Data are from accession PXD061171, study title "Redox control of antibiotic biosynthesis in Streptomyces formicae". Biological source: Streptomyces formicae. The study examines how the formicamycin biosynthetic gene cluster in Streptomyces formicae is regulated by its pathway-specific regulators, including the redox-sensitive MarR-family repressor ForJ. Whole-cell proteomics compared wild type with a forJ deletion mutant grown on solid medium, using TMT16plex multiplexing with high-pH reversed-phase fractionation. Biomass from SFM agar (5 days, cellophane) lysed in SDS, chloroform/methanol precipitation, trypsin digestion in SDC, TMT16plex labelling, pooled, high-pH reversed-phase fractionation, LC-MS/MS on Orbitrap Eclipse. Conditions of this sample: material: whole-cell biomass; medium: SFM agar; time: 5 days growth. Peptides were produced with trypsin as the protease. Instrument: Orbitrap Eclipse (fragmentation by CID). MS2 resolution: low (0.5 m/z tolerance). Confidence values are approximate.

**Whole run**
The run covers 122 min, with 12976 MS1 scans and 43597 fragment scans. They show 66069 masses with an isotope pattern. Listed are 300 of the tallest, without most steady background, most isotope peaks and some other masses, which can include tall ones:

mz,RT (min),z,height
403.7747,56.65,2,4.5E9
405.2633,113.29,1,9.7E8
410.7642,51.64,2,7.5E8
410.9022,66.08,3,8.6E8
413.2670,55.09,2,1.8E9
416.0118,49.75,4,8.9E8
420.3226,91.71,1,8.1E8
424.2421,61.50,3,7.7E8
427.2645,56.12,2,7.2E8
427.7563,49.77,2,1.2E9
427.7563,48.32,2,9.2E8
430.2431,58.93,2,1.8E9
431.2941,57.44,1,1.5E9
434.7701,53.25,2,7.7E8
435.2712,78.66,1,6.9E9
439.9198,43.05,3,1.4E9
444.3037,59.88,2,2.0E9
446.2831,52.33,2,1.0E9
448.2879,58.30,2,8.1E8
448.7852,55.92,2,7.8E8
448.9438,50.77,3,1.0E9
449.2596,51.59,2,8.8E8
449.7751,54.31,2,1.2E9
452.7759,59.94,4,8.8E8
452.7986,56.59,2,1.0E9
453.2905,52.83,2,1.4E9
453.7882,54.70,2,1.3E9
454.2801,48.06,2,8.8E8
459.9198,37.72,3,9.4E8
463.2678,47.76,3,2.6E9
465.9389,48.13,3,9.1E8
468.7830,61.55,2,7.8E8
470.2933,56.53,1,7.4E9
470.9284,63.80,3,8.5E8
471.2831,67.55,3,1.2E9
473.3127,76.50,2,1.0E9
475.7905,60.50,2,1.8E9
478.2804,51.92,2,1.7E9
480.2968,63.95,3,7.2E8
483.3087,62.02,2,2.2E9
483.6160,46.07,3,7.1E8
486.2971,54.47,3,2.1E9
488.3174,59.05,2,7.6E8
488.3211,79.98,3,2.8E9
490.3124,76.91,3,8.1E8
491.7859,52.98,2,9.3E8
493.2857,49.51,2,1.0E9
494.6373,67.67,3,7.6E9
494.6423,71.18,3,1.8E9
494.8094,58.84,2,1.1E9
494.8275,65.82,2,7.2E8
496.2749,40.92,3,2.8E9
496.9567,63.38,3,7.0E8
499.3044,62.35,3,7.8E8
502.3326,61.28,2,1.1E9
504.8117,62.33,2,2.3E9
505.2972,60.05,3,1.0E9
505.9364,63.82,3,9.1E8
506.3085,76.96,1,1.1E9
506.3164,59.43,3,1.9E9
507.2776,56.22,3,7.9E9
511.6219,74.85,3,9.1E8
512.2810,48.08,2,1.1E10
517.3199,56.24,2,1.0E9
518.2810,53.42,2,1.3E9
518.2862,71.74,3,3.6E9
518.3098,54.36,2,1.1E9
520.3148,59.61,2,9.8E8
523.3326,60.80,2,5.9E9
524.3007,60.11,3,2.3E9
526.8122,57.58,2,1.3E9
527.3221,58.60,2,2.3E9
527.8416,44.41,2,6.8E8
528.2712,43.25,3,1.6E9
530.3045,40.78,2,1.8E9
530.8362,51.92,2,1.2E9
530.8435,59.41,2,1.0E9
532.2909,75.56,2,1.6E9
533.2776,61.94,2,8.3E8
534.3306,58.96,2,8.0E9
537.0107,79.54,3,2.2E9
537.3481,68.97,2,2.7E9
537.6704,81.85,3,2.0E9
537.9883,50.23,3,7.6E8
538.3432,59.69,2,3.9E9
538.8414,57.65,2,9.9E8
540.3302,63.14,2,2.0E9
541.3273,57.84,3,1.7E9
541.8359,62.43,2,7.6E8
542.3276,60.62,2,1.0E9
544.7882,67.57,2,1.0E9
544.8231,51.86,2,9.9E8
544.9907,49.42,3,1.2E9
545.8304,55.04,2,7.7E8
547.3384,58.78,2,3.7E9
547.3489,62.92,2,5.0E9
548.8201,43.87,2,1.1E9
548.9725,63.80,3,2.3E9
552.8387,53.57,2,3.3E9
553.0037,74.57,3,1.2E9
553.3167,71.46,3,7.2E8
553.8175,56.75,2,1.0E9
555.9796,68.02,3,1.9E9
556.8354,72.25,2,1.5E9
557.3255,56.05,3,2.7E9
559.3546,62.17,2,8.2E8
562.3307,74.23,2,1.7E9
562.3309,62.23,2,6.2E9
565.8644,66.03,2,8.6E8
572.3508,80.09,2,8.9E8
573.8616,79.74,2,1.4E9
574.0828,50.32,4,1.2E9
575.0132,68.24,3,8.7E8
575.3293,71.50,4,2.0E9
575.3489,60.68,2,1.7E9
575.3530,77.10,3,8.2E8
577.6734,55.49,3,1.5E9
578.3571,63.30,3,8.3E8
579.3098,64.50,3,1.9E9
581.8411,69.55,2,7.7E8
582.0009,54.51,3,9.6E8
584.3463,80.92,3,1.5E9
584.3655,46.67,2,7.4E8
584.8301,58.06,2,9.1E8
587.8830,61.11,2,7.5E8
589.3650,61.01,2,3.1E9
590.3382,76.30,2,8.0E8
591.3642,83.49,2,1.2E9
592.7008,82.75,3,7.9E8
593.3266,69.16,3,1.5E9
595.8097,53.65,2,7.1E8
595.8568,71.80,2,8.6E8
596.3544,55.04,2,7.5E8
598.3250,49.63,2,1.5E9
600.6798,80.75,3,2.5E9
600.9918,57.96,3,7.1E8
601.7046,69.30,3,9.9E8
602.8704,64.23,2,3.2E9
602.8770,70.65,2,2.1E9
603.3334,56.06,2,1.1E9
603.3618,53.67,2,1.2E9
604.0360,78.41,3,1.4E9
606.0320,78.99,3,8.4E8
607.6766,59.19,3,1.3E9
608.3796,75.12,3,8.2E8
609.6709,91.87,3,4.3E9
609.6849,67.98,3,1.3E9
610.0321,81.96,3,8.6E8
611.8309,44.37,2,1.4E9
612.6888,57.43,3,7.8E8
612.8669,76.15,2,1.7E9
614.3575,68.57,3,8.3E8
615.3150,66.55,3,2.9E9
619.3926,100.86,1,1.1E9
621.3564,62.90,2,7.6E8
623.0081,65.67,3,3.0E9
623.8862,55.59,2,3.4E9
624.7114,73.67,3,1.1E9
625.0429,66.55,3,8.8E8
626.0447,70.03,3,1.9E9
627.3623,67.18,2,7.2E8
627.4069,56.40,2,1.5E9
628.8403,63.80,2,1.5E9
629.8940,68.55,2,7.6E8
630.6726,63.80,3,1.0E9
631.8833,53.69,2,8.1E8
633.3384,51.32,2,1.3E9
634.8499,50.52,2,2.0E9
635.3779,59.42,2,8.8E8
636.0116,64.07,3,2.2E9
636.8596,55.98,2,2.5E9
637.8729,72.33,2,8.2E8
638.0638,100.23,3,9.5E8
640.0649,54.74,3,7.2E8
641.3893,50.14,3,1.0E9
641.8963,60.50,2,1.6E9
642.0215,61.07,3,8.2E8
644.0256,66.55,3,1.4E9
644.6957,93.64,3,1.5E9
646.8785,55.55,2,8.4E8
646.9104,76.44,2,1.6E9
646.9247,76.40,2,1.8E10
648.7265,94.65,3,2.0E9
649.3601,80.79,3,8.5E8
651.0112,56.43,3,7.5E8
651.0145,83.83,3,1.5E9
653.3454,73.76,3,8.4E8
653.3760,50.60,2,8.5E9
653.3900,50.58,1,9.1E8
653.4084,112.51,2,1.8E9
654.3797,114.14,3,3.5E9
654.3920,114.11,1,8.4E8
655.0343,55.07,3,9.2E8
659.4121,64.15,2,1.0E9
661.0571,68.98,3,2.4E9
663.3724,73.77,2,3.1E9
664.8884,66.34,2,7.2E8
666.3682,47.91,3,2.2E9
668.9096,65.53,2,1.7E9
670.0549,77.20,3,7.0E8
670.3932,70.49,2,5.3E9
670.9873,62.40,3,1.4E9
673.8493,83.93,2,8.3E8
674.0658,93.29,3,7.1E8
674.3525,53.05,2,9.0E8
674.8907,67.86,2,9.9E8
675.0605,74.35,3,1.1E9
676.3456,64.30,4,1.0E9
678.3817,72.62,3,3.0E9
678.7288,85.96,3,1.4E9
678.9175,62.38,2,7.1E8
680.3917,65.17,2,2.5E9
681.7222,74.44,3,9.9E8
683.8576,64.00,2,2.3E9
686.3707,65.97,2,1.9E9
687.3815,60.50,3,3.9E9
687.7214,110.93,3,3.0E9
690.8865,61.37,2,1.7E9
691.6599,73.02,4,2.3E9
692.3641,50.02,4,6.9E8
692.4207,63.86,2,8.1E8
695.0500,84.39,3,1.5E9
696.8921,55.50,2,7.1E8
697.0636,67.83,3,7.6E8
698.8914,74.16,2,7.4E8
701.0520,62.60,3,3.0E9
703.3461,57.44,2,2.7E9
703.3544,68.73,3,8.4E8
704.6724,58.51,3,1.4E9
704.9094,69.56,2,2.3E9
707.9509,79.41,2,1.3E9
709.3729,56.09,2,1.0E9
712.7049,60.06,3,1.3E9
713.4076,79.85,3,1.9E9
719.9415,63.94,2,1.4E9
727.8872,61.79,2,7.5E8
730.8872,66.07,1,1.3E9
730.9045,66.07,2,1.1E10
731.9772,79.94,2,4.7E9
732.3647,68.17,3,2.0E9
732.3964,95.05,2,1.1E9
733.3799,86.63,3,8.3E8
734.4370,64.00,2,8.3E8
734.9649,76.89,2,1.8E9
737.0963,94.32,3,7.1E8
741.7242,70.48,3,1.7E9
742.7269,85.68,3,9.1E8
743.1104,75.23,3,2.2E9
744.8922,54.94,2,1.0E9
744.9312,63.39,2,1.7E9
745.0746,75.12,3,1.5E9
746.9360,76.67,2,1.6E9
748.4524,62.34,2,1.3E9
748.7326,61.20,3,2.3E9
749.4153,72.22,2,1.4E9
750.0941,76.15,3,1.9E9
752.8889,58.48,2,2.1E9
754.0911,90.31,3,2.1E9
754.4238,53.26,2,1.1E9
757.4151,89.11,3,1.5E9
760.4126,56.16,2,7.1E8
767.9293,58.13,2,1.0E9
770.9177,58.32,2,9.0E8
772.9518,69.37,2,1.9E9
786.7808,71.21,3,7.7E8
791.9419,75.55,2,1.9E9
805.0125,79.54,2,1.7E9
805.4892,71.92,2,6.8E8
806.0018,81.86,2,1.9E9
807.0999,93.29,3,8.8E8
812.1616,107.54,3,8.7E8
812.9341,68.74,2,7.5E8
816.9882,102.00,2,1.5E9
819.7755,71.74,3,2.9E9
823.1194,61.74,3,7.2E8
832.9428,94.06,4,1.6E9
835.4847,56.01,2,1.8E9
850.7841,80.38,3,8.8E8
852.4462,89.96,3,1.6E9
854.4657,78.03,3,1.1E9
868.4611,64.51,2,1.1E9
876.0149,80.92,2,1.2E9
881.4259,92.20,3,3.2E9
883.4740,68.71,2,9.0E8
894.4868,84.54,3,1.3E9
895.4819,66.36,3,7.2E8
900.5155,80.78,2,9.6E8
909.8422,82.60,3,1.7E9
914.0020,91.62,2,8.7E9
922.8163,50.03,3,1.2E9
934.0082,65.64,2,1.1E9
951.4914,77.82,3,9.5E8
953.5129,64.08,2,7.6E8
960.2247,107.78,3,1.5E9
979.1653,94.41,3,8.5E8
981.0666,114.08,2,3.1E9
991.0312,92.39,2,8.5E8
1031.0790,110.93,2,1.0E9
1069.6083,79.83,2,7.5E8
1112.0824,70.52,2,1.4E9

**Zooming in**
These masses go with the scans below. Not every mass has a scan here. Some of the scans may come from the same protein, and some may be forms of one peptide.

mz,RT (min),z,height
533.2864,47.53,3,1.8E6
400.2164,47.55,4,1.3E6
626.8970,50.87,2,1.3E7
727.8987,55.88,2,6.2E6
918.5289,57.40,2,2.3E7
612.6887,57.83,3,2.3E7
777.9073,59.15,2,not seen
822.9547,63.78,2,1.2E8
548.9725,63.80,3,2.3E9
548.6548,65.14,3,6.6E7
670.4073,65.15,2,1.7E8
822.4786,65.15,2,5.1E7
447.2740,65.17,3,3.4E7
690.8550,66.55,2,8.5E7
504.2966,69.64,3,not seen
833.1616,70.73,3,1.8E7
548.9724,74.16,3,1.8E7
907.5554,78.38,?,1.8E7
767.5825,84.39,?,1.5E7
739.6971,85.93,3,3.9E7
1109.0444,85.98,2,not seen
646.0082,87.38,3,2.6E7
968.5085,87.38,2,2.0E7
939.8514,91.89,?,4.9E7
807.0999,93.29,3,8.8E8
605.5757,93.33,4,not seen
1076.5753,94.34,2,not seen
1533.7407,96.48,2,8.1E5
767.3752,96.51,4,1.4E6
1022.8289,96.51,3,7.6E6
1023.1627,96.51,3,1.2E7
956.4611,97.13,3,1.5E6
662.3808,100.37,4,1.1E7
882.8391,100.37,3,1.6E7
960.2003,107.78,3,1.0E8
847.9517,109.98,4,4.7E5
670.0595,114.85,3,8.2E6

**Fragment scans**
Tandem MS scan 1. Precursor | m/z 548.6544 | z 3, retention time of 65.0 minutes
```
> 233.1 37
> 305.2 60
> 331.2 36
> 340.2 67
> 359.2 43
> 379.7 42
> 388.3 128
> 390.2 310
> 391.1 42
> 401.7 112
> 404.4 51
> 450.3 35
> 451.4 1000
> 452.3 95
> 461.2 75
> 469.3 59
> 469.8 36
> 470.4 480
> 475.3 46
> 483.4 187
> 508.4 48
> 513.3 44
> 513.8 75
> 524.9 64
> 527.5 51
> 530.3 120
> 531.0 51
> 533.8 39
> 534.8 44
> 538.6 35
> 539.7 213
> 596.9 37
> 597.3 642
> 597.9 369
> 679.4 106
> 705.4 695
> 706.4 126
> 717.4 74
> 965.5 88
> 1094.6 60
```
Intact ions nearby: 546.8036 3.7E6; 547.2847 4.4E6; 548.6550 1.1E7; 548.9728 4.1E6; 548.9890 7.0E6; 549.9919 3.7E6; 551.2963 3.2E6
Suggested sequence: (tmtpro)-GITEPYEVK(tmtpro) [very high, 99%]
Ions assigned: y1 (451.4) | b4 (705.4) | b8^2 (597.3) | y5^2 (470.4) | b6^2 (483.4) | b4+i (706.4) | b5^2 (401.7) | y3 (679.4) | y1+i (452.3) | b6 (965.5) | y3^2 (340.2) | b7 (1094.6) | b2 (475.3) | y6^2 (534.8)

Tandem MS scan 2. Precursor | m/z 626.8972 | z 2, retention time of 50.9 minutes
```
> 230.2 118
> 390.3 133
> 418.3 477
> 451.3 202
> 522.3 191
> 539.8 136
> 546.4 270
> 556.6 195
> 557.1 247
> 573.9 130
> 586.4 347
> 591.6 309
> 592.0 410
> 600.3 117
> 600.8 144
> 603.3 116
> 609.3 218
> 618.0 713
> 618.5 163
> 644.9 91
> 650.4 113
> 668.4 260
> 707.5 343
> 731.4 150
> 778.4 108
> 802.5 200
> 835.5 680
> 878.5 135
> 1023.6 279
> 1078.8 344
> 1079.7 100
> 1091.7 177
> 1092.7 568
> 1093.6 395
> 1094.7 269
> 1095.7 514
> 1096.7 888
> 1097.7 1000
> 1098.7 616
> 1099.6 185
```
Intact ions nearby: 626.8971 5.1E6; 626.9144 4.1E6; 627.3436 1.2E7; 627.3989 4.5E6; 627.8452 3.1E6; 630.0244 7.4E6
Suggested sequence: (tmtpro)-LGAGGAAK(tmtpro) [very high, 99%]
Ions assigned: precursor-18^2 (618.0) | y7 (835.5) | b1 (418.3) | y5 (707.5) | b3 (546.4) | y1 (451.3) | b7 (802.5) | y2 (522.3) | b6 (731.4) | a1 (390.3) | b4 (603.3) | y4 (650.4) | y6 (778.4)

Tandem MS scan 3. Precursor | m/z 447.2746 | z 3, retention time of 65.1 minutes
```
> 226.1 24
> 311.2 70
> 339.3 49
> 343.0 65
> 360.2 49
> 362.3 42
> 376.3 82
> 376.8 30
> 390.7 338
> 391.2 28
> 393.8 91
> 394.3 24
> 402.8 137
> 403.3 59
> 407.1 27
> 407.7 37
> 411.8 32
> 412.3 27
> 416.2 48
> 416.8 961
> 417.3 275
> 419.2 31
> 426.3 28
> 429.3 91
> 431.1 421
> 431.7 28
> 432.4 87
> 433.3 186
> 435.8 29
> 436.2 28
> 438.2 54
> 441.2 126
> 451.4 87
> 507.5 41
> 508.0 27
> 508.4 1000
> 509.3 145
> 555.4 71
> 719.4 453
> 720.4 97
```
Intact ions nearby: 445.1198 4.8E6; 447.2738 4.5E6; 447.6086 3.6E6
Suggested sequence: (tmtpro)-ALDDIGK(tmtpro) [high, 95%]
Ions assigned: y2 (508.4) | b5^2 (416.8) | b4 (719.4) | y1-18 (433.3) | y2+i (509.3) | b4+i (720.4) | y1 (451.4) | b1 (376.3) | y5^2 (426.3)

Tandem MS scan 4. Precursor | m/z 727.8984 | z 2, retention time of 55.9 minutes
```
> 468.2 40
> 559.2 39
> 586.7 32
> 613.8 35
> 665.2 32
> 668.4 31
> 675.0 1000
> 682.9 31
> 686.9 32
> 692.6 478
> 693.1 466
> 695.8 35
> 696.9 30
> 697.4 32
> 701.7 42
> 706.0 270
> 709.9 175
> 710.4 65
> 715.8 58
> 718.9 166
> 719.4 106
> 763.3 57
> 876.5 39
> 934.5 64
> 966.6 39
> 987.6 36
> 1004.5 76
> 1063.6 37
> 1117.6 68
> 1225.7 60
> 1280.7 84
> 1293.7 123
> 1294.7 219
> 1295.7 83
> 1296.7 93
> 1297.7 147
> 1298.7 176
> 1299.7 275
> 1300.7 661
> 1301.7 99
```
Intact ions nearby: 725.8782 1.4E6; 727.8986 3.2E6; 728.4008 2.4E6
Suggested sequence: (tmtpro)-SEQNLQLYR [very high, 99%]
Ions assigned: y5 (692.6) | precursor-18^2 (718.9) | b8 (1280.7) | b6 (1004.5) | b7 (1117.6) | y7 (934.5) | b4 (763.3) | b5 (876.5) | y8 (1063.6) | b6-17 (987.6)

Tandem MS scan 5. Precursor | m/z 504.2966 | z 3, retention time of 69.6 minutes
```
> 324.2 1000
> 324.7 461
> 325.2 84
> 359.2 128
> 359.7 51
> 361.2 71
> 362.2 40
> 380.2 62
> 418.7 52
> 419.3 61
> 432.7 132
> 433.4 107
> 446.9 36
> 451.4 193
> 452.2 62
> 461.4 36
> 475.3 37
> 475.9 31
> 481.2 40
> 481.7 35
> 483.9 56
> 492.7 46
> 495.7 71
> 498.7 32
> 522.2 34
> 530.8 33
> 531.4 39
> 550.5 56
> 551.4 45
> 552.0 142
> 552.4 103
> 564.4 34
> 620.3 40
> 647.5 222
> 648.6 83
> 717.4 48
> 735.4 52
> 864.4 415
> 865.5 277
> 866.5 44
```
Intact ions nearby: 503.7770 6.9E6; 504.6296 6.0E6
Suggested sequence: (tmtpro)-EADPFPVK(tmtpro) [very high, 99%]
Ions assigned: y3^2 (324.2) | b5 (864.4) | b5+i (865.5) | y3 (647.5) | y1 (451.4) | b5^2 (432.7) | b4^2 (359.2) | y3+i (648.6) | y1+i (452.2) | y2 (550.5) | b4 (717.4) | b3 (620.3)

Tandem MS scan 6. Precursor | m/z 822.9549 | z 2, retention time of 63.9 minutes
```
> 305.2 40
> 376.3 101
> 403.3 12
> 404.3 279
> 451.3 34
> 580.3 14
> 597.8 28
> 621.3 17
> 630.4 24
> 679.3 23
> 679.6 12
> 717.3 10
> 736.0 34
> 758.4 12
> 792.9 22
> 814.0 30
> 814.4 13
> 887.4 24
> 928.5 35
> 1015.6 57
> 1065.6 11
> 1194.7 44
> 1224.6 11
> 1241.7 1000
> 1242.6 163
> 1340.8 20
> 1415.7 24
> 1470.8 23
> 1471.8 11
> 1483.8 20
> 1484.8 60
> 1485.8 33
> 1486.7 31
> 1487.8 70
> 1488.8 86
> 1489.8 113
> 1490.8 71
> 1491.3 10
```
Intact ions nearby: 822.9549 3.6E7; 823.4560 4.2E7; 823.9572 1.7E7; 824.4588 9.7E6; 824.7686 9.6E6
Suggested sequence: (tmtpro)-VPEQAVHEYLR [very high, 99%]
Ions assigned: y10 (1241.7) | b1 (404.3) | y10+i (1242.6) | a1 (376.3) | y8 (1015.6) | b8 (1194.7) | b6 (928.5) | y3 (451.3) | b10^2 (736.0) | precursor-18^2 (814.0) | b8^2 (597.8) | y7 (887.4) | b3 (630.4) | b10 (1470.8) | b9-17 (1340.8) | y4 (580.3) | b4 (758.4) | y10-17 (1224.6) | b10+i (1471.8) | b7 (1065.6)

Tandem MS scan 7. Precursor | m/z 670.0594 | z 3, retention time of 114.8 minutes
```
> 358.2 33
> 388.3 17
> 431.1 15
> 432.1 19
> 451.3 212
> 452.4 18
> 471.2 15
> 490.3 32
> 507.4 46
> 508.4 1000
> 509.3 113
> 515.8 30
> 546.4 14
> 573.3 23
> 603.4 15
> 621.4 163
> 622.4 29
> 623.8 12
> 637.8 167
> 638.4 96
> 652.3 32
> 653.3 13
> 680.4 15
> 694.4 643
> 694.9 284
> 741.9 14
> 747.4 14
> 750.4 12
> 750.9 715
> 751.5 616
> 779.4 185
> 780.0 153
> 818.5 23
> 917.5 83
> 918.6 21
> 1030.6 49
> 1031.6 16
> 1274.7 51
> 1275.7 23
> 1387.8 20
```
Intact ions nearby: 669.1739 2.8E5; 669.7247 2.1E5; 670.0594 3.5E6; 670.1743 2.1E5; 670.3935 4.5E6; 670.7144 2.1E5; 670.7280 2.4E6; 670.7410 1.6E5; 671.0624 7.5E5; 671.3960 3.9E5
Suggested sequence: not identified

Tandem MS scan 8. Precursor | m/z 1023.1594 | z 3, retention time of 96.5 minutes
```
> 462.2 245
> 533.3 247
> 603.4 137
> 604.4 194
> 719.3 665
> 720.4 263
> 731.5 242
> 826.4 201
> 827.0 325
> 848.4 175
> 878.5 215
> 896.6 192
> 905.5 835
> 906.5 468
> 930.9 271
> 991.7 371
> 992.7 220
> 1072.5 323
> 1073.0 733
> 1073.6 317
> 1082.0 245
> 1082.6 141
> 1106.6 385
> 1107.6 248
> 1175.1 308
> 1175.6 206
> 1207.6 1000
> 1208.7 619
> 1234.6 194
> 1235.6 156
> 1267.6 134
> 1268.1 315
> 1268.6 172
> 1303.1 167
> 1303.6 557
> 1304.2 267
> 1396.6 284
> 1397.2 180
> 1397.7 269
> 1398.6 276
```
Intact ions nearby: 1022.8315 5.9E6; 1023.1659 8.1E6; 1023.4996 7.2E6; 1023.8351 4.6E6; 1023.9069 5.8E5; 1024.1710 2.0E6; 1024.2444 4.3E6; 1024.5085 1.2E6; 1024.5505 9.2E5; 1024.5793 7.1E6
Suggested sequence: (tmtpro)-AAGVQFLDTPDSYYDTLGEWAGETR selected as M+1 [moderate, 70%]
Ions assigned: b9 (1207.6) | y8 (905.5) | y6 (719.3) | b9+i (1208.7) | b21^2 (1303.6) | y8+i (906.5) | b8 (1106.6) | b7 (991.7) | b17-18^2 (1072.5) | b23^2 (1396.6) | y16^2 (930.9) | y6+i (720.4) | b8+i (1107.6) | y5 (533.3) | y4 (462.2) | b17^2 (1082.0) | b5 (731.5) | b7+i (992.7) | b6 (878.5) | b13-18^2 (826.4) | y11 (1234.6) | b9^2 (604.4) | y7 (848.4) | y11+i (1235.6) | b4 (603.4) | b20^2 (1267.6)

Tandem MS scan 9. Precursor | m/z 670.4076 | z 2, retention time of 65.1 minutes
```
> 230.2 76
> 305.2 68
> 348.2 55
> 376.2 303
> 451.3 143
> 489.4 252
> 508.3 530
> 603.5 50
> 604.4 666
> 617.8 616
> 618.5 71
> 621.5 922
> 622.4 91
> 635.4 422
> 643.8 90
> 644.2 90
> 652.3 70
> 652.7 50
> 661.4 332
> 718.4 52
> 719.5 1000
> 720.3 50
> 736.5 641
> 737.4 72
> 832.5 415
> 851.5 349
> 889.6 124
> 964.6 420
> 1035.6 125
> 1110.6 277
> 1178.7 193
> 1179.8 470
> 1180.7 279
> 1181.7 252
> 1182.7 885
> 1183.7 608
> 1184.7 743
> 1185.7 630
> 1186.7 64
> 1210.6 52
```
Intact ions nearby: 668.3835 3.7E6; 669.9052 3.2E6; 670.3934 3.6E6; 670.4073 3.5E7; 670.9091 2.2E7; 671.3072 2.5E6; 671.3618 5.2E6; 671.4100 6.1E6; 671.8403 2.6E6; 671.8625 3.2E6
Same neutral mass as scan 3, at another charge and at about the same time. The peaks in common include scan 3's b1, b4, y1 and y2.
Suggested sequence: (tmtpro)-ALDDIGK(tmtpro) [very high, 98%]
Ions assigned: b4 (719.5) | y3 (621.5) | b3 (604.4) | y4 (736.5) | y2 (508.3) | y6 (964.6) | b5 (832.5) | y5 (851.5) | precursor-18^2 (661.4) | b1 (376.2) | b2 (489.4) | y1 (451.3) | b6 (889.6) | y3+i (622.4) | y4+i (737.4) | a1 (348.2) | y4-18 (718.4) | b4+i (720.3) | y3-18 (603.5)

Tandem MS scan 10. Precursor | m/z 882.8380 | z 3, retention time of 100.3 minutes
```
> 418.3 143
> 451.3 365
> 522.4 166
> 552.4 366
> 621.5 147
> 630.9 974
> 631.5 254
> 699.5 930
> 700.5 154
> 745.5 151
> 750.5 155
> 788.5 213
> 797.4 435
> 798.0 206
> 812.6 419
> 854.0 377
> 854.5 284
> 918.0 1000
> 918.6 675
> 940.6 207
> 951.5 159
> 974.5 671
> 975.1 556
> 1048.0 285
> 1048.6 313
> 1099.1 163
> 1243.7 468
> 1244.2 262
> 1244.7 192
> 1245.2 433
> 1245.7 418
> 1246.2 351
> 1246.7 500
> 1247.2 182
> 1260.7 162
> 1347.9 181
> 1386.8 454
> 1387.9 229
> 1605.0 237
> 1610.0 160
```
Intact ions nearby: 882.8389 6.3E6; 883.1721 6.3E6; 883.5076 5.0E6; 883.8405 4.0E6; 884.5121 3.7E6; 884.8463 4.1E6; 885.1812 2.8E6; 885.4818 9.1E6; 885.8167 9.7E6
Suggested sequence: (tmtpro)-ILVDRDEDGYLLQIFTK(tmtpro) [very high, 99%]
Ions assigned: b13^2 (918.0) | b8^2 (630.9) | y3 (699.5) | b14^2 (974.5) | y9 (1386.8) | b11^2 (797.4) | y4 (812.6) | b12^2 (854.0) | y2 (552.4) | y1 (451.3) | b15^2 (1048.0) | y9+i (1387.9) | b11-18^2 (788.5) | y5 (940.6) | b16^2 (1099.1) | b8 (1260.7) | y13^2 (951.5) | y3+i (700.5) | b4 (745.5) | b1 (418.3)

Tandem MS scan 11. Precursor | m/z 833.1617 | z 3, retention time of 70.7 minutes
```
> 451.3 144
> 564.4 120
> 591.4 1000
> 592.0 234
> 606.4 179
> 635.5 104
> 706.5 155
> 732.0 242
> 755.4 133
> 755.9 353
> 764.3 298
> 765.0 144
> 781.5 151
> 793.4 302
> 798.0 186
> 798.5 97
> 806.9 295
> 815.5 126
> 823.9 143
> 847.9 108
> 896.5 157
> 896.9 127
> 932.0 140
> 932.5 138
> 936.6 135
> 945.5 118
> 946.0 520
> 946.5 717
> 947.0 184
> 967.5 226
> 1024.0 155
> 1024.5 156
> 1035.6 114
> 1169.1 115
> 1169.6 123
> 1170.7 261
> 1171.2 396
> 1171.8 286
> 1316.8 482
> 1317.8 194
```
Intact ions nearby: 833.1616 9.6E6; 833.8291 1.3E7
Suggested sequence: (tmtpro)-TEVK(tmtpro)DPALVDDAALK(tmtpro) [very high, 99%]
Ions assigned: b5^2 (591.4) | y10 (1316.8) | b8^2 (732.0) | b13^2 (967.5) | y10+i (1317.8) | a3 (606.4) | b11^2 (896.5) | b14^2 (1024.5) | y4 (706.5) | b9^2 (781.5) | y1 (451.3) | b12^2 (932.0) | y6 (936.6) | y2 (564.4) | y7 (1035.6) | y3 (635.5)

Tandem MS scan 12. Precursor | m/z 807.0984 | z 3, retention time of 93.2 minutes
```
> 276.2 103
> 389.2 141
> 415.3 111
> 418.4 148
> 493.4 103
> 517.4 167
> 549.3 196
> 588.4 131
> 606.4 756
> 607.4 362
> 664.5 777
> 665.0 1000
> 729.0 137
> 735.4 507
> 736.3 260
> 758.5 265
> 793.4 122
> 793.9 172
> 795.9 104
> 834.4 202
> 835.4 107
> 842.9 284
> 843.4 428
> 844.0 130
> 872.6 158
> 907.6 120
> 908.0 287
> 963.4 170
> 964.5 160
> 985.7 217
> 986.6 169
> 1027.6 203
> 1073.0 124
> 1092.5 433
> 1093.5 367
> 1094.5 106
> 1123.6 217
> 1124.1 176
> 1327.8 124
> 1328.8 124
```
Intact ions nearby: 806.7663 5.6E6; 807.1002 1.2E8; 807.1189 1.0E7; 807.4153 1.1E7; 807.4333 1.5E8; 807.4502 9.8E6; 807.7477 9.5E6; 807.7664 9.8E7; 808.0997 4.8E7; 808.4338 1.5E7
Suggested sequence: (tmtpro)-IVAGLGGIDNIEEVEGC(cam)ITR [moderate, 80%]; or (tmtpro)-IVAGLGGLDNIEEVEGC(cam)ITR [very low, 15%]
These differ only by I and L, which have the same mass.
Ions assigned for the first candidate: b11^2 (664.5) | y5 (606.4) | y6 (735.4) | y9 (1092.5) | b14^2 (843.4) | y9+i (1093.5) | y5+i (607.4) | b5 (758.5) | y6+i (736.3) | b8 (985.7) | b19^2 (1123.6) | y7 (834.4) | y4 (549.3) | y8 (963.4) | b8+i (986.6) | b2 (517.4) | b7 (872.6) | b1 (418.4) | y3 (389.2) | b12^2 (729.0) | b3 (588.4) | b11+i (1328.8) | b18^2 (1073.0) | b11 (1327.8) | b13^2 (793.4) | b15^2 or y17-18^2 (907.6) | y7+i (835.4) | y2 (276.2) | b8^2 (493.4)

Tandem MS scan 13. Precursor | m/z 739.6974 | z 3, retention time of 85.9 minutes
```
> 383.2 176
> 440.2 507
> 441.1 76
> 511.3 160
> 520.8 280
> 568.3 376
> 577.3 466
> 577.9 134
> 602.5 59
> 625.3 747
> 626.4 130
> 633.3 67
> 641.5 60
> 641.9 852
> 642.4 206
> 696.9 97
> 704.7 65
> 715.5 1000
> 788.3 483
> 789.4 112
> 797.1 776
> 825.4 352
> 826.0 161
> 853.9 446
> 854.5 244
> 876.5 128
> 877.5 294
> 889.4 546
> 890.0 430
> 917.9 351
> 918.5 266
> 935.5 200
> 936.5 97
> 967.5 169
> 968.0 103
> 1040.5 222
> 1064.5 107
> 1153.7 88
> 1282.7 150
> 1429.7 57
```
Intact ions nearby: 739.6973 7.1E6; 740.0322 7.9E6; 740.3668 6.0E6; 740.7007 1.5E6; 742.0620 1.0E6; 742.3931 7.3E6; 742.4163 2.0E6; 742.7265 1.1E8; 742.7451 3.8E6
Suggested sequence: (tmtpro)-SQIDEYLEFYGGAGVQH [very high, 99%]
Ions assigned: b9^2 (715.5) | b8^2 (641.9) | b10^2 (797.1) | y7 (625.3) | b13^2 (889.4) | y4 (440.2) | y8 (788.3) | b7^2 (577.3) | b12^2 (853.9) | y6 (568.3) | b11^2 (825.4) | b14^2 (917.9) | b5 (877.5) | b6^2 (520.8) | b6 (1040.5) | y9 (935.5) | y3 (383.2) | b15^2 (967.5) | y5 (511.3) | b8 (1282.7) | y7+i (626.4) | y8+i (789.4) | y10 (1064.5) | y9+i (936.5) | b7 (1153.7) | y4+i (441.1) | b9 (1429.7)

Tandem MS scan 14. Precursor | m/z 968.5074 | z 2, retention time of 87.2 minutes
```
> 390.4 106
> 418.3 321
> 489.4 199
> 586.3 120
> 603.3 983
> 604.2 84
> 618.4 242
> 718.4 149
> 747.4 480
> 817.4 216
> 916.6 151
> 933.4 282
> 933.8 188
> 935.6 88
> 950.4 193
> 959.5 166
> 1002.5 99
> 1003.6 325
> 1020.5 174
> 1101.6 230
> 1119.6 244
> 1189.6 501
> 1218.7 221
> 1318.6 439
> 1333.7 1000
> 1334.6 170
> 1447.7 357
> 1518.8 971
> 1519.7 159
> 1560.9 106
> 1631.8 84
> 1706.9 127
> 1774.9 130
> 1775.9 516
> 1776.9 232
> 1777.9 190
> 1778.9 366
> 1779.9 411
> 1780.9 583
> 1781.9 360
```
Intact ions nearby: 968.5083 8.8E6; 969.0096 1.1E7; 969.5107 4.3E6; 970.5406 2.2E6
Suggested sequence: (tmtpro)-IAEEWSVVDNLSGGR [very high, 99%]
Ions assigned: b9 (1333.7) | y6 (603.3) | y14 (1518.8) | y11 (1189.6) | b4 (747.4) | y12 (1318.6) | y13 (1447.7) | y10 (1003.6) | b1 (418.3) | b5 (933.4) | b7 (1119.6) | b3 (618.4) | b7-18 (1101.6) | b8 (1218.7) | y8 (817.4) | b2 or y5 (489.4) | b6 (1020.5) | b9+i (1334.6) | precursor-18^2 (959.5) | y14+i (1519.7) | y9 (916.6) | y7 (718.4) | y6-17 or y11-18^2 (586.3) | b11 (1560.9) | a1 (390.4) | b6-18 (1002.5) | y6+i (604.2)

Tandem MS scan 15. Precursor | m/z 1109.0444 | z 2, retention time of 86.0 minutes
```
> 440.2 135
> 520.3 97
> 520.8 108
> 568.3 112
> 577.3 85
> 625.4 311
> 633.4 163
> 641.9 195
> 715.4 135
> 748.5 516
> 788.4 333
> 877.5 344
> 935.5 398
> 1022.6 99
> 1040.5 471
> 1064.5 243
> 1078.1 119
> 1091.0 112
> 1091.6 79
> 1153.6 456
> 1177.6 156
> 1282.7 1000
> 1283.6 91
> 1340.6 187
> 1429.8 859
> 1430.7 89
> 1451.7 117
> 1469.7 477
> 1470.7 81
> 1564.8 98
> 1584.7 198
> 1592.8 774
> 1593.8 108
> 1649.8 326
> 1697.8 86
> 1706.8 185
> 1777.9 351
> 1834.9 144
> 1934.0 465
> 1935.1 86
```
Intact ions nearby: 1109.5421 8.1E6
Same neutral mass as scan 13, in a different charge state and at about the same time. The peaks in common include scan 13's b8, b9, y4, y6, y7, y8, y9 and y10.
Suggested sequence: (tmtpro)-SQIDEYLEFYGGAGVQH [very high, 99%]
Ions assigned: b8 (1282.7) | b9 (1429.8) | b10 (1592.8) | b4 (748.5) | y13 (1469.7) | b6 (1040.5) | b15 (1934.0) | b7 (1153.6) | y9 (935.5) | b13 (1777.9) | b5 (877.5) | y8 (788.4) | b11 (1649.8) | y7 (625.4) | y10 (1064.5) | y14 (1584.7) | y12 (1340.6) | b12 (1706.8) | b3 (633.4) | y11 (1177.6) | b14 (1834.9) | y4 (440.2) | y13-18 (1451.7) | y6 (568.3) | b10+i (1593.8) | b6-18 (1022.6) | a10 (1564.8) | b2 (520.3) | b8+i (1283.6) | b9+i (1430.7) | b15+i (1935.1) | y15 (1697.8) | y13+i (1470.7)

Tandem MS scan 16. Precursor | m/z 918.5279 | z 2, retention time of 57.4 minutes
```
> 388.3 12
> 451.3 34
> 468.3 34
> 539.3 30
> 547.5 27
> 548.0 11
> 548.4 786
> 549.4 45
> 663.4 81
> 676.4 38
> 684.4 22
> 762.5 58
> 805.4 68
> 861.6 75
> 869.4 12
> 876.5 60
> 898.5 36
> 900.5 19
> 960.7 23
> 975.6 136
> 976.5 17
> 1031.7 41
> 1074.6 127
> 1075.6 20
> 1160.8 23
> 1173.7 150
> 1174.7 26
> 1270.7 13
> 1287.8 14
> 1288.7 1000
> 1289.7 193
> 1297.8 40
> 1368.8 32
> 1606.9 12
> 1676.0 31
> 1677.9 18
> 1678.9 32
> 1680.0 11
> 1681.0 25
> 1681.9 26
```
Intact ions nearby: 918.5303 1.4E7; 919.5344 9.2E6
Suggested sequence: (tmtpro)-YAHEAVVVDPK(tmtpro) [very high, 99%]
Ions assigned: b9 (1288.7) | y2 (548.4) | b9+i (1289.7) | b8 (1173.7) | b6 (975.6) | b7 (1074.6) | y3 (663.4) | y5 (861.6) | b4 (805.4) | b5 (876.5) | y4 (762.5) | y2+i (549.4) | y7 (1031.7) | y9 (1297.8) | b3 (676.4) | y1 (451.3) | b1 (468.3) | y10 (1368.8) | b2 (539.3) | b8+i (1174.7) | y8 (1160.8) | y6 (960.7) | b7+i (1075.6) | b6+i (976.5) | b9-18 (1270.7)

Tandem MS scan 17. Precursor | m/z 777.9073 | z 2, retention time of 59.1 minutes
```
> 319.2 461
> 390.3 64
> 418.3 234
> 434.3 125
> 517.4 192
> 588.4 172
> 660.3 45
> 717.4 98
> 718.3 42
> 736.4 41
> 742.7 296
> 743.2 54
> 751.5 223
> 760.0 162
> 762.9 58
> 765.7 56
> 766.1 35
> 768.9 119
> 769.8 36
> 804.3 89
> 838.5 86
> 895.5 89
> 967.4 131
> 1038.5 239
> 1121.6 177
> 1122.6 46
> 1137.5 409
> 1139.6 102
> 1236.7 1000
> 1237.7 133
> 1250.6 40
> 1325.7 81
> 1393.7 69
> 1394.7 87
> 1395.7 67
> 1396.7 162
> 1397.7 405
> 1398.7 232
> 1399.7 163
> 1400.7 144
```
Suggested sequence: (tmtpro)-LVAYSGPEN(deam)GSR [very high, 99%]
Ions assigned: b9 (1236.7) | y3 (319.2) | y11 (1137.5) | y10 (1038.5) | b1 (418.3) | b4 (751.5) | b2 (517.4) | b8 (1121.6) | b3 (588.4) | b9+i (1237.7) | y9 (967.4) | y4 (434.3) | precursor-18^2 (768.9) | y7 (717.4) | y8 (804.3) | b6 (895.5) | b5 (838.5) | a1 (390.3) | b8+i (1122.6) | y6 (660.3) | y7+i (718.3)

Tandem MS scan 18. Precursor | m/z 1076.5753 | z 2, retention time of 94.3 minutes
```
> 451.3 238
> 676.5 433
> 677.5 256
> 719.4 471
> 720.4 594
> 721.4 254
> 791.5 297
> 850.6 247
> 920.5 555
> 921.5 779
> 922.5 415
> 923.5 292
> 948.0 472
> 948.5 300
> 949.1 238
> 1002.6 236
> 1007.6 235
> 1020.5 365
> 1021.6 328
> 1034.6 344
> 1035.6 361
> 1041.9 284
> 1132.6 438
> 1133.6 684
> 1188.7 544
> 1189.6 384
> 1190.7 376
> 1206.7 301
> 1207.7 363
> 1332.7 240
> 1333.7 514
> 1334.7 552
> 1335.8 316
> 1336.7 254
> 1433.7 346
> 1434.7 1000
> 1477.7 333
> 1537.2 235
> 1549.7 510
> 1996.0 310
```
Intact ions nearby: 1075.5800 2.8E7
Suggested sequence: (tmtpro)-SLVDTSLPEDDLFAGIR [high, 90%]
Ions assigned: b4 (719.4) | y10 (1132.6) | y6 (676.5) | b7 (1020.5) | y9 (1035.6) | y13 (1433.7) | y7 (791.5) | y12 (1332.7) | b7-18 (1002.6)

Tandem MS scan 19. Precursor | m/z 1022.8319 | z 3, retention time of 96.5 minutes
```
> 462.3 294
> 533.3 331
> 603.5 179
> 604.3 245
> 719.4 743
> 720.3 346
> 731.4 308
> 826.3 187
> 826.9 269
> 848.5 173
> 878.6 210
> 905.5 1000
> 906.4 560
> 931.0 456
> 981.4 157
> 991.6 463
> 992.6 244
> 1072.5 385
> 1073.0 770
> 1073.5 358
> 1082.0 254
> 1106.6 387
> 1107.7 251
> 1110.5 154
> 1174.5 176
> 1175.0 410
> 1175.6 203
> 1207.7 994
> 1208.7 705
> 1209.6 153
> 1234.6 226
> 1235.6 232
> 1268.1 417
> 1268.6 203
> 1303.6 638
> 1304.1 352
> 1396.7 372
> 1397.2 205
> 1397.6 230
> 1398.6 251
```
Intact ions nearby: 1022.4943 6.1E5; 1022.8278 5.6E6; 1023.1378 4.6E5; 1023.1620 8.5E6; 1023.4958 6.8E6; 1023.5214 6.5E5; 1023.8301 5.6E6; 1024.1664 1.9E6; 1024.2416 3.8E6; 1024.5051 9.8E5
Suggested sequence: (tmtpro)-AAGVQFLDTPDSYYDTLGEWAGETR [high, 90%]
Ions assigned: y8 (905.5) | b9 (1207.7) | y6 (719.4) | b9+i (1208.7) | b21^2 (1303.6) | y8+i (906.4) | b7 (991.6) | b19^2 (1175.0) | b8 (1106.6) | b17-18^2 (1072.5) | y6+i (720.3) | y5 (533.3) | b5 (731.4) | y4 (462.3) | b17^2 (1082.0) | b8+i (1107.7) | b9^2 (604.3) | b7+i (992.6) | y11 (1234.6) | b6 (878.6) | b4 (603.5) | y7 (848.5) | y17^2 (981.4) | b18^2 (1110.5)

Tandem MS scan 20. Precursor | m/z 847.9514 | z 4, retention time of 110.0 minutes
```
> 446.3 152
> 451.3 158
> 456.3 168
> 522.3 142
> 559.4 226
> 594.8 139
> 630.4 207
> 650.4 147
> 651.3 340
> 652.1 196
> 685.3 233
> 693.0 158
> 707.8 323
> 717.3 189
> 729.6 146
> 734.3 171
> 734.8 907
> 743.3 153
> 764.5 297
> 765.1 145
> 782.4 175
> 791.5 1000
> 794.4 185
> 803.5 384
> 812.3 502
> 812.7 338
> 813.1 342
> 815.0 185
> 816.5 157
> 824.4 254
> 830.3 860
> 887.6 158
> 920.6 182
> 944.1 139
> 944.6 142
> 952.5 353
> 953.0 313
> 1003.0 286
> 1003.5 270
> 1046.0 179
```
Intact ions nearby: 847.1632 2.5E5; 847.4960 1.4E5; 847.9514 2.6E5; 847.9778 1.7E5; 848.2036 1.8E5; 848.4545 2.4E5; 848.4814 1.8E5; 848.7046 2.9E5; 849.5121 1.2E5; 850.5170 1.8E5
Suggested sequence: (tmtpro)-EVLDAGADLILLDNFTPGETAEAVALVDGR [low, 60%]
Ions assigned: b15^2 (952.5) | b16^2 (1003.0) | y5 (559.4) | y6 (630.4) | y8-18 (782.4) | y14^2 (693.0) | y15^2 or b4-18 (743.3) | y4 (446.3) | y7 (729.6)

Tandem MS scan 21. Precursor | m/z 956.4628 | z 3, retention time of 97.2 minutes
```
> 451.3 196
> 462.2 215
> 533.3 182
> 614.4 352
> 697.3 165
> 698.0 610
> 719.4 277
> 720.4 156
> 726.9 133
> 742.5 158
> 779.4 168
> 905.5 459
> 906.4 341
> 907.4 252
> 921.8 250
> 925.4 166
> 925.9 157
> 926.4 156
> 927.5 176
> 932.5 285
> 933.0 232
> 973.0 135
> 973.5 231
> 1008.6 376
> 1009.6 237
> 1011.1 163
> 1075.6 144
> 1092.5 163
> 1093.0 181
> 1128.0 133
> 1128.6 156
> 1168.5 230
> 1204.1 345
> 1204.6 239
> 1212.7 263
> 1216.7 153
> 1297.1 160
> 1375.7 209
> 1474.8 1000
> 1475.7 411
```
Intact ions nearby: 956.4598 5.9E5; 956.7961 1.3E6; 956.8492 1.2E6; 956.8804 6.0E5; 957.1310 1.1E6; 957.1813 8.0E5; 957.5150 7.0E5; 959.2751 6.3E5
Relative to scan 19, the neutral mass is about 199.11 Da lighter. Recurring here: that scan's y4, y5, y6 and y8. Shifted by that mass, divided by the ion's charge: that scan's b9 to 1008.6 (b6 here), b21^2 to 1204.1 (b18^2 here).
Suggested sequence: (tmtpro)-VQFLDTPDSYYDTLGEWAGETR [high, 90%]
Ions assigned: y8 (905.5) | b6 (1008.6) | b18^2 (1204.1) | y8+i (906.4) | y6 (719.4) | b6+i (1009.6) | y20^2 or b17^2 (1168.5) | y4 (462.2) | y5 (533.3) | b13^2 (925.4) | y6+i (720.4) | b14-18^2 (973.0)

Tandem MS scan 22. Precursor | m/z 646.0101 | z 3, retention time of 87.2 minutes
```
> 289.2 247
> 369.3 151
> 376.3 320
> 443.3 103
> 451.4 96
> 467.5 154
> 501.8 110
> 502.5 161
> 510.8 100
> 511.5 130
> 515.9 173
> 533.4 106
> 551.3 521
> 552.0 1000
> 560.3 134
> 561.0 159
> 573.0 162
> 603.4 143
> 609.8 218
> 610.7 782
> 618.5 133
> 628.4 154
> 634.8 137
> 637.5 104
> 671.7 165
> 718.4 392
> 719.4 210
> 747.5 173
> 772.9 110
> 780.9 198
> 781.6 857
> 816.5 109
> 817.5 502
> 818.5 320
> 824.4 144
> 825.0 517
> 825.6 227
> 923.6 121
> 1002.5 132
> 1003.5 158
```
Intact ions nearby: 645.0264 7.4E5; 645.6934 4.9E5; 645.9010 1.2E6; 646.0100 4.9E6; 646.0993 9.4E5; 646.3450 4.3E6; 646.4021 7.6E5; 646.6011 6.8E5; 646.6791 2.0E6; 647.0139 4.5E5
Same neutral mass as scan 14, in a different charge state and at about the same time. Recurring here: that scan's b3, b4, y6, y7, y8 and y10.
Suggested sequence: (tmtpro)-IAEEWSVVDNLSGGR [very high, 99%]
Ions assigned: b7-18^2 (551.3) | y8 (817.5) | y7 (718.4) | y4 (376.3) | y8+i (818.5) | y3 (289.2) | b8^2 (609.8) | y7+i (719.4) | b11^2 (780.9) | b4 (747.5) | y10^2 (502.5) | y10 (1003.5) | b12^2 (824.4) | y6 (603.4) | b7^2 (560.3) | b3 (618.5) | b6-18 (1002.5)

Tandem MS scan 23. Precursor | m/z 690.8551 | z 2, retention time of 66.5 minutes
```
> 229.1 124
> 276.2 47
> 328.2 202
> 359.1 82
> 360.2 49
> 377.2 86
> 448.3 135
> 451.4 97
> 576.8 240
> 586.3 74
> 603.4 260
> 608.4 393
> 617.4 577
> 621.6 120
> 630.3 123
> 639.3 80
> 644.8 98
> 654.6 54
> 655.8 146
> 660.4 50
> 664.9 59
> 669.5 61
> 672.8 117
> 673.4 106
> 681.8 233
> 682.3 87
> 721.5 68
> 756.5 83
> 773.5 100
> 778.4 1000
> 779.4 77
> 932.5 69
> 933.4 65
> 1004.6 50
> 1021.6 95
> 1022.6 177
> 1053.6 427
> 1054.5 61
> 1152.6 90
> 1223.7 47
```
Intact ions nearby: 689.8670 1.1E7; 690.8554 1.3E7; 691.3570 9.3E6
Suggested sequence: unidentified

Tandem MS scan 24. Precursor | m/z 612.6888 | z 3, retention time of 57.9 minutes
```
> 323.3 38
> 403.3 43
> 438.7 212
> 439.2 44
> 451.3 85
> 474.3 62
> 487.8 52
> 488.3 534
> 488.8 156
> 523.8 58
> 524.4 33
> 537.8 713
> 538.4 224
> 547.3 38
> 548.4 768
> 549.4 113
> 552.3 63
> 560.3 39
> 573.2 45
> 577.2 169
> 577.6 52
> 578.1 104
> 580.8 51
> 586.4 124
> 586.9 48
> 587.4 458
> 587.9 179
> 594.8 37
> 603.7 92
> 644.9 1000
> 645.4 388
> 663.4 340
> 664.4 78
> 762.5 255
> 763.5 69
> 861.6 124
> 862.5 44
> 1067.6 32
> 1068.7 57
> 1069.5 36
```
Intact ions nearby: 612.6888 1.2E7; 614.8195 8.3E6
The same neutral mass as scan 16, at another charge and at about the same time. Recurring here: scan 16's y1, y2, y3, y4 and y5.
Suggested sequence: (tmtpro)-YAHEAVVVDPK(tmtpro) [very high, 99%]
Ions assigned: b9^2 (644.9) | y2 (548.4) | b7^2 (537.8) | b6^2 (488.3) | b8^2 (587.4) | y3 (663.4) | y4 (762.5) | b5^2 (438.7) | y5 (861.6) | y2+i (549.4) | y1 (451.3) | y3+i (664.4) | y4+i (763.5) | y8^2 (580.8) | y5+i (862.5) | b4^2 (403.3)

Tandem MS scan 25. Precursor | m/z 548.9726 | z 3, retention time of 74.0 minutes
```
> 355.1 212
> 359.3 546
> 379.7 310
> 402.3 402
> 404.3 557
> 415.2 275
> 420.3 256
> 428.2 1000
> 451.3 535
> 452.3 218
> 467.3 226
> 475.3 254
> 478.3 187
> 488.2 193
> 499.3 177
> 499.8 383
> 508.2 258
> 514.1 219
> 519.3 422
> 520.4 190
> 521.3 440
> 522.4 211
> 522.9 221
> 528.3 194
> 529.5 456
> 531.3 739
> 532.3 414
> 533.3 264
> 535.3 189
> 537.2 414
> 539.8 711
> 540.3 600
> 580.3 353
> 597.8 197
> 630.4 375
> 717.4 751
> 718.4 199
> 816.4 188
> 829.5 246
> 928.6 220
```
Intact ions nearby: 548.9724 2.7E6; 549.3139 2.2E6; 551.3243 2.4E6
The same neutral mass as scan 6, in a different charge state, but 10 min later. Shared peaks include scan 6's b1, b3, b6, b8^2, y3 and y4.
Suggested sequence: (tmtpro)-VPEQAVHEYLR [very high, 99%]
Ions assigned: y5 (717.4) | b1 (404.3) | y5^2 (359.3) | y3 (451.3) | b3 (630.4) | y4 (580.3) | b5^2 (415.2) | y8^2 (508.2) | b5 (829.5) | b6 (928.6) | y3+i (452.3) | y5+i (718.4) | b8^2 (597.8) | y6 (816.4) | y8-18^2 (499.3)

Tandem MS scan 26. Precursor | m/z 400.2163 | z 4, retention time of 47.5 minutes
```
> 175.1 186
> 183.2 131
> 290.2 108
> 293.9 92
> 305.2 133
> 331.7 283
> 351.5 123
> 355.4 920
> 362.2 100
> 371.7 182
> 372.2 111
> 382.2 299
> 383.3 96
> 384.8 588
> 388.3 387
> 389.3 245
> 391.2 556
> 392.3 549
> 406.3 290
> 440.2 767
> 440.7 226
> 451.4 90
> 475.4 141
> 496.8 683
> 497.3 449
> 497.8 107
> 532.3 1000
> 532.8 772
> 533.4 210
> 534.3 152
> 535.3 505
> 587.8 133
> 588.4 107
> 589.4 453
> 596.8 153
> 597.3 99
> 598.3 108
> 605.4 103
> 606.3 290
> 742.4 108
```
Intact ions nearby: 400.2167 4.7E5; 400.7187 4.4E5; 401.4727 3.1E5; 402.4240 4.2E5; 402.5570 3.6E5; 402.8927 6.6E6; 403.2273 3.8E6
Suggested sequence: (tmtpro)-TEALHHAMIDR [very high, 99%]
Ions assigned: y9^2 (532.3) | y9^3 (355.4) | y7^2 (440.2) | y8^2 (496.8) | b2 (535.3) | b3 (606.3) | b1 (406.3) | y1 (175.1) | y6^2 (371.7) | y10^2 (596.8) | y4 (534.3) | y10-18^2 (587.8) | y6 (742.4) | b8^2 (598.3) | y2 (290.2) | y5 (605.4)

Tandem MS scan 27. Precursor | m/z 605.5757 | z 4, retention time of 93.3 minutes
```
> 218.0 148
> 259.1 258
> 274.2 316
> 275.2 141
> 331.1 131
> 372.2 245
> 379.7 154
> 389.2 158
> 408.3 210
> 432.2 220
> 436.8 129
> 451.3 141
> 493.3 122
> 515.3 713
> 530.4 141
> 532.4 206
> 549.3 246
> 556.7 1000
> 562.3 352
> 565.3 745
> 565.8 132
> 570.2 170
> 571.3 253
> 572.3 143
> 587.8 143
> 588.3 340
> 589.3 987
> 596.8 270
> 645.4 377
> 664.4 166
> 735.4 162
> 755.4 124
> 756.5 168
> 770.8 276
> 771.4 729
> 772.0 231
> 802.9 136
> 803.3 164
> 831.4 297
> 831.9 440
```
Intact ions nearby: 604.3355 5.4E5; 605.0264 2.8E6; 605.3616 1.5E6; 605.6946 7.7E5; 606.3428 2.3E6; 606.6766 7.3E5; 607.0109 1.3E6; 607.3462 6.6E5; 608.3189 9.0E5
Suggested sequence: (tmtpro)-IVAGLGGIDNIEEVEGC(cam)ITR [moderate, 75%]; or (tmtpro)-IVAGLGGLDNIEEVEGC(cam)ITR [very low, 15%]
These differ only by I and L, which have the same mass.
Ions assigned for the first candidate: b4 (645.4) | b3 (588.3) | y15^2 (831.4) | y2-17 or b2^2 (259.1) | y4 (549.3) | y3-17 (372.2) | b11^2 (664.4) | y14^2 (803.3) | y6 (735.4) | y3 (389.2)

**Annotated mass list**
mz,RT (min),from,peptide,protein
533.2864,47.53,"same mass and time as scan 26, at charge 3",(tmtpro)-TEALHHAMIDR,mca
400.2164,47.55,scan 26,(tmtpro)-TEALHHAMIDR,mca
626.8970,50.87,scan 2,(tmtpro)-LGAGGAAK(tmtpro),N-acetyltransferase domain-containing protein (A0A291Q4D2)
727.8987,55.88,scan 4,(tmtpro)-SEQNLQLYR,N-acetyltransferase domain-containing protein (A0A291Q4D2)
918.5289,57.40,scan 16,(tmtpro)-YAHEAVVVDPK(tmtpro),Secreted protein (A0A291Q5S1)
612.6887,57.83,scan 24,(tmtpro)-YAHEAVVVDPK(tmtpro),Secreted protein (A0A291Q5S1)
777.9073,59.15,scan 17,(tmtpro)-LVAYSGPEN(deam)GSR,4-hydroxyphenylpyruvate dioxygenase (A0A291Q949)
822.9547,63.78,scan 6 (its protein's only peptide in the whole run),(tmtpro)-VPEQAVHEYLR,Helix-turn-helix domain-containing protein (A0ABY3WDG1) (rests on one peptide)
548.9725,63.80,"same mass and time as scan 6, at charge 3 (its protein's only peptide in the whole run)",(tmtpro)-VPEQAVHEYLR,Helix-turn-helix domain-containing protein (A0ABY3WDG1) (rests on one peptide)
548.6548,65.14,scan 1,(tmtpro)-GITEPYEVK(tmtpro),4-hydroxyphenylpyruvate dioxygenase (A0A291Q949)
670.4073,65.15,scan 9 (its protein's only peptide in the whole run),(tmtpro)-ALDDIGK(tmtpro),Putative secreted protein (A0A291Q919) (rests on one peptide)
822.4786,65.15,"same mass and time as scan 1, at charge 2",(tmtpro)-GITEPYEVK(tmtpro),4-hydroxyphenylpyruvate dioxygenase (A0A291Q949)
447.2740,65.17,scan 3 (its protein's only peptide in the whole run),(tmtpro)-ALDDIGK(tmtpro),Putative secreted protein (A0A291Q919) (rests on one peptide)
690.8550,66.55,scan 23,unassigned,-
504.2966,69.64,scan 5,(tmtpro)-EADPFPVK(tmtpro),4-hydroxyphenylpyruvate dioxygenase (A0A291Q949)
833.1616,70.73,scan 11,(tmtpro)-TEVK(tmtpro)DPALVDDAALK(tmtpro),Phosphotransferase system IIB component (A0A291Q8D2)
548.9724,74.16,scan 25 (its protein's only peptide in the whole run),(tmtpro)-VPEQAVHEYLR,Helix-turn-helix domain-containing protein (A0ABY3WDG1) (rests on one peptide)
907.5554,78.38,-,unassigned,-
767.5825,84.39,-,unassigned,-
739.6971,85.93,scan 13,(tmtpro)-SQIDEYLEFYGGAGVQH,4-hydroxyphenylpyruvate dioxygenase (A0A291Q949)
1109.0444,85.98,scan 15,(tmtpro)-SQIDEYLEFYGGAGVQH,4-hydroxyphenylpyruvate dioxygenase (A0A291Q949)
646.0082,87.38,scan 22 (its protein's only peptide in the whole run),(tmtpro)-IAEEWSVVDNLSGGR,Non-ribosomal peptide synthetase (A0A291Q341) (rests on one peptide)
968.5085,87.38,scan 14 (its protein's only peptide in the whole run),(tmtpro)-IAEEWSVVDNLSGGR,Non-ribosomal peptide synthetase (A0A291Q341) (rests on one peptide)
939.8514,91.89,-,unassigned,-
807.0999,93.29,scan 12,(tmtpro)-IVAGLGGIDNIEEVEGC(cam)ITR (I or L uncertain),Phosphotransferase system IIB component (A0A291Q8D2)
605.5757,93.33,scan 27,(tmtpro)-IVAGLGGIDNIEEVEGC(cam)ITR (I or L uncertain),Phosphotransferase system IIB component (A0A291Q8D2)
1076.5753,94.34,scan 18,(tmtpro)-SLVDTSLPEDDLFAGIR,mca
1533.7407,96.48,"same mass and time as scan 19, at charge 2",(tmtpro)-AAGVQFLDTPDSYYDTLGEWAGETR,4-hydroxyphenylpyruvate dioxygenase (A0A291Q949)
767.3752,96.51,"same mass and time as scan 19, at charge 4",(tmtpro)-AAGVQFLDTPDSYYDTLGEWAGETR,4-hydroxyphenylpyruvate dioxygenase (A0A291Q949)
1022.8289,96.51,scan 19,(tmtpro)-AAGVQFLDTPDSYYDTLGEWAGETR,4-hydroxyphenylpyruvate dioxygenase (A0A291Q949)
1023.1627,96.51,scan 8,(tmtpro)-AAGVQFLDTPDSYYDTLGEWAGETR selected as M+1 (uncertain),"4-hydroxyphenylpyruvate dioxygenase (A0A291Q949), if the peptide is right"
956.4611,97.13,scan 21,(tmtpro)-VQFLDTPDSYYDTLGEWAGETR,4-hydroxyphenylpyruvate dioxygenase (A0A291Q949)
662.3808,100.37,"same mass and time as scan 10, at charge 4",(tmtpro)-ILVDRDEDGYLLQIFTK(tmtpro),4-hydroxyphenylpyruvate dioxygenase (A0A291Q949)
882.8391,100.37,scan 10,(tmtpro)-ILVDRDEDGYLLQIFTK(tmtpro),4-hydroxyphenylpyruvate dioxygenase (A0A291Q949)
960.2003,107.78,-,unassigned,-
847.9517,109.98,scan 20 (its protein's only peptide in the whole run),(tmtpro)-EVLDAGADLILLDNFTPGETAEAVALVDGR (uncertain),"Nicotinate-nucleotide pyrophosphorylase [carboxylating] (A0A291QDC1), if the peptide is right (rests on one peptide)"
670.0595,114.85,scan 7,unassigned,-

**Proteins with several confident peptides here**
- Scans 1, 5, 10, 13, 15, 17, 19 and 21: 7 peptides of 4-hydroxyphenylpyruvate dioxygenase (KY5_3070c, A0A291Q949). These scans cover residues 17-24, 51-62, 127-135, 257-273, 290-314 and 325-341 of its 384 residues. Scan 8 may belong here too.
- Scans 2 and 4: 2 peptides of N-acetyltransferase domain-containing protein (KY5_1350c, A0A291Q4D2). These scans cover residues 108-115 and 125-133 of its 167 residues.
- Scans 11, 12 and 27: 2 peptides of Phosphotransferase system IIB component (KY5_3042c, A0A291Q8D2). These scans cover residues 8-27 and 30-44 of its 77 residues.
- Scans 18 and 26: 2 peptides of Mycothiol S-conjugate amidase (mca, A0A291QET8). These scans cover residues 189-199 and 274-290 of its 293 residues.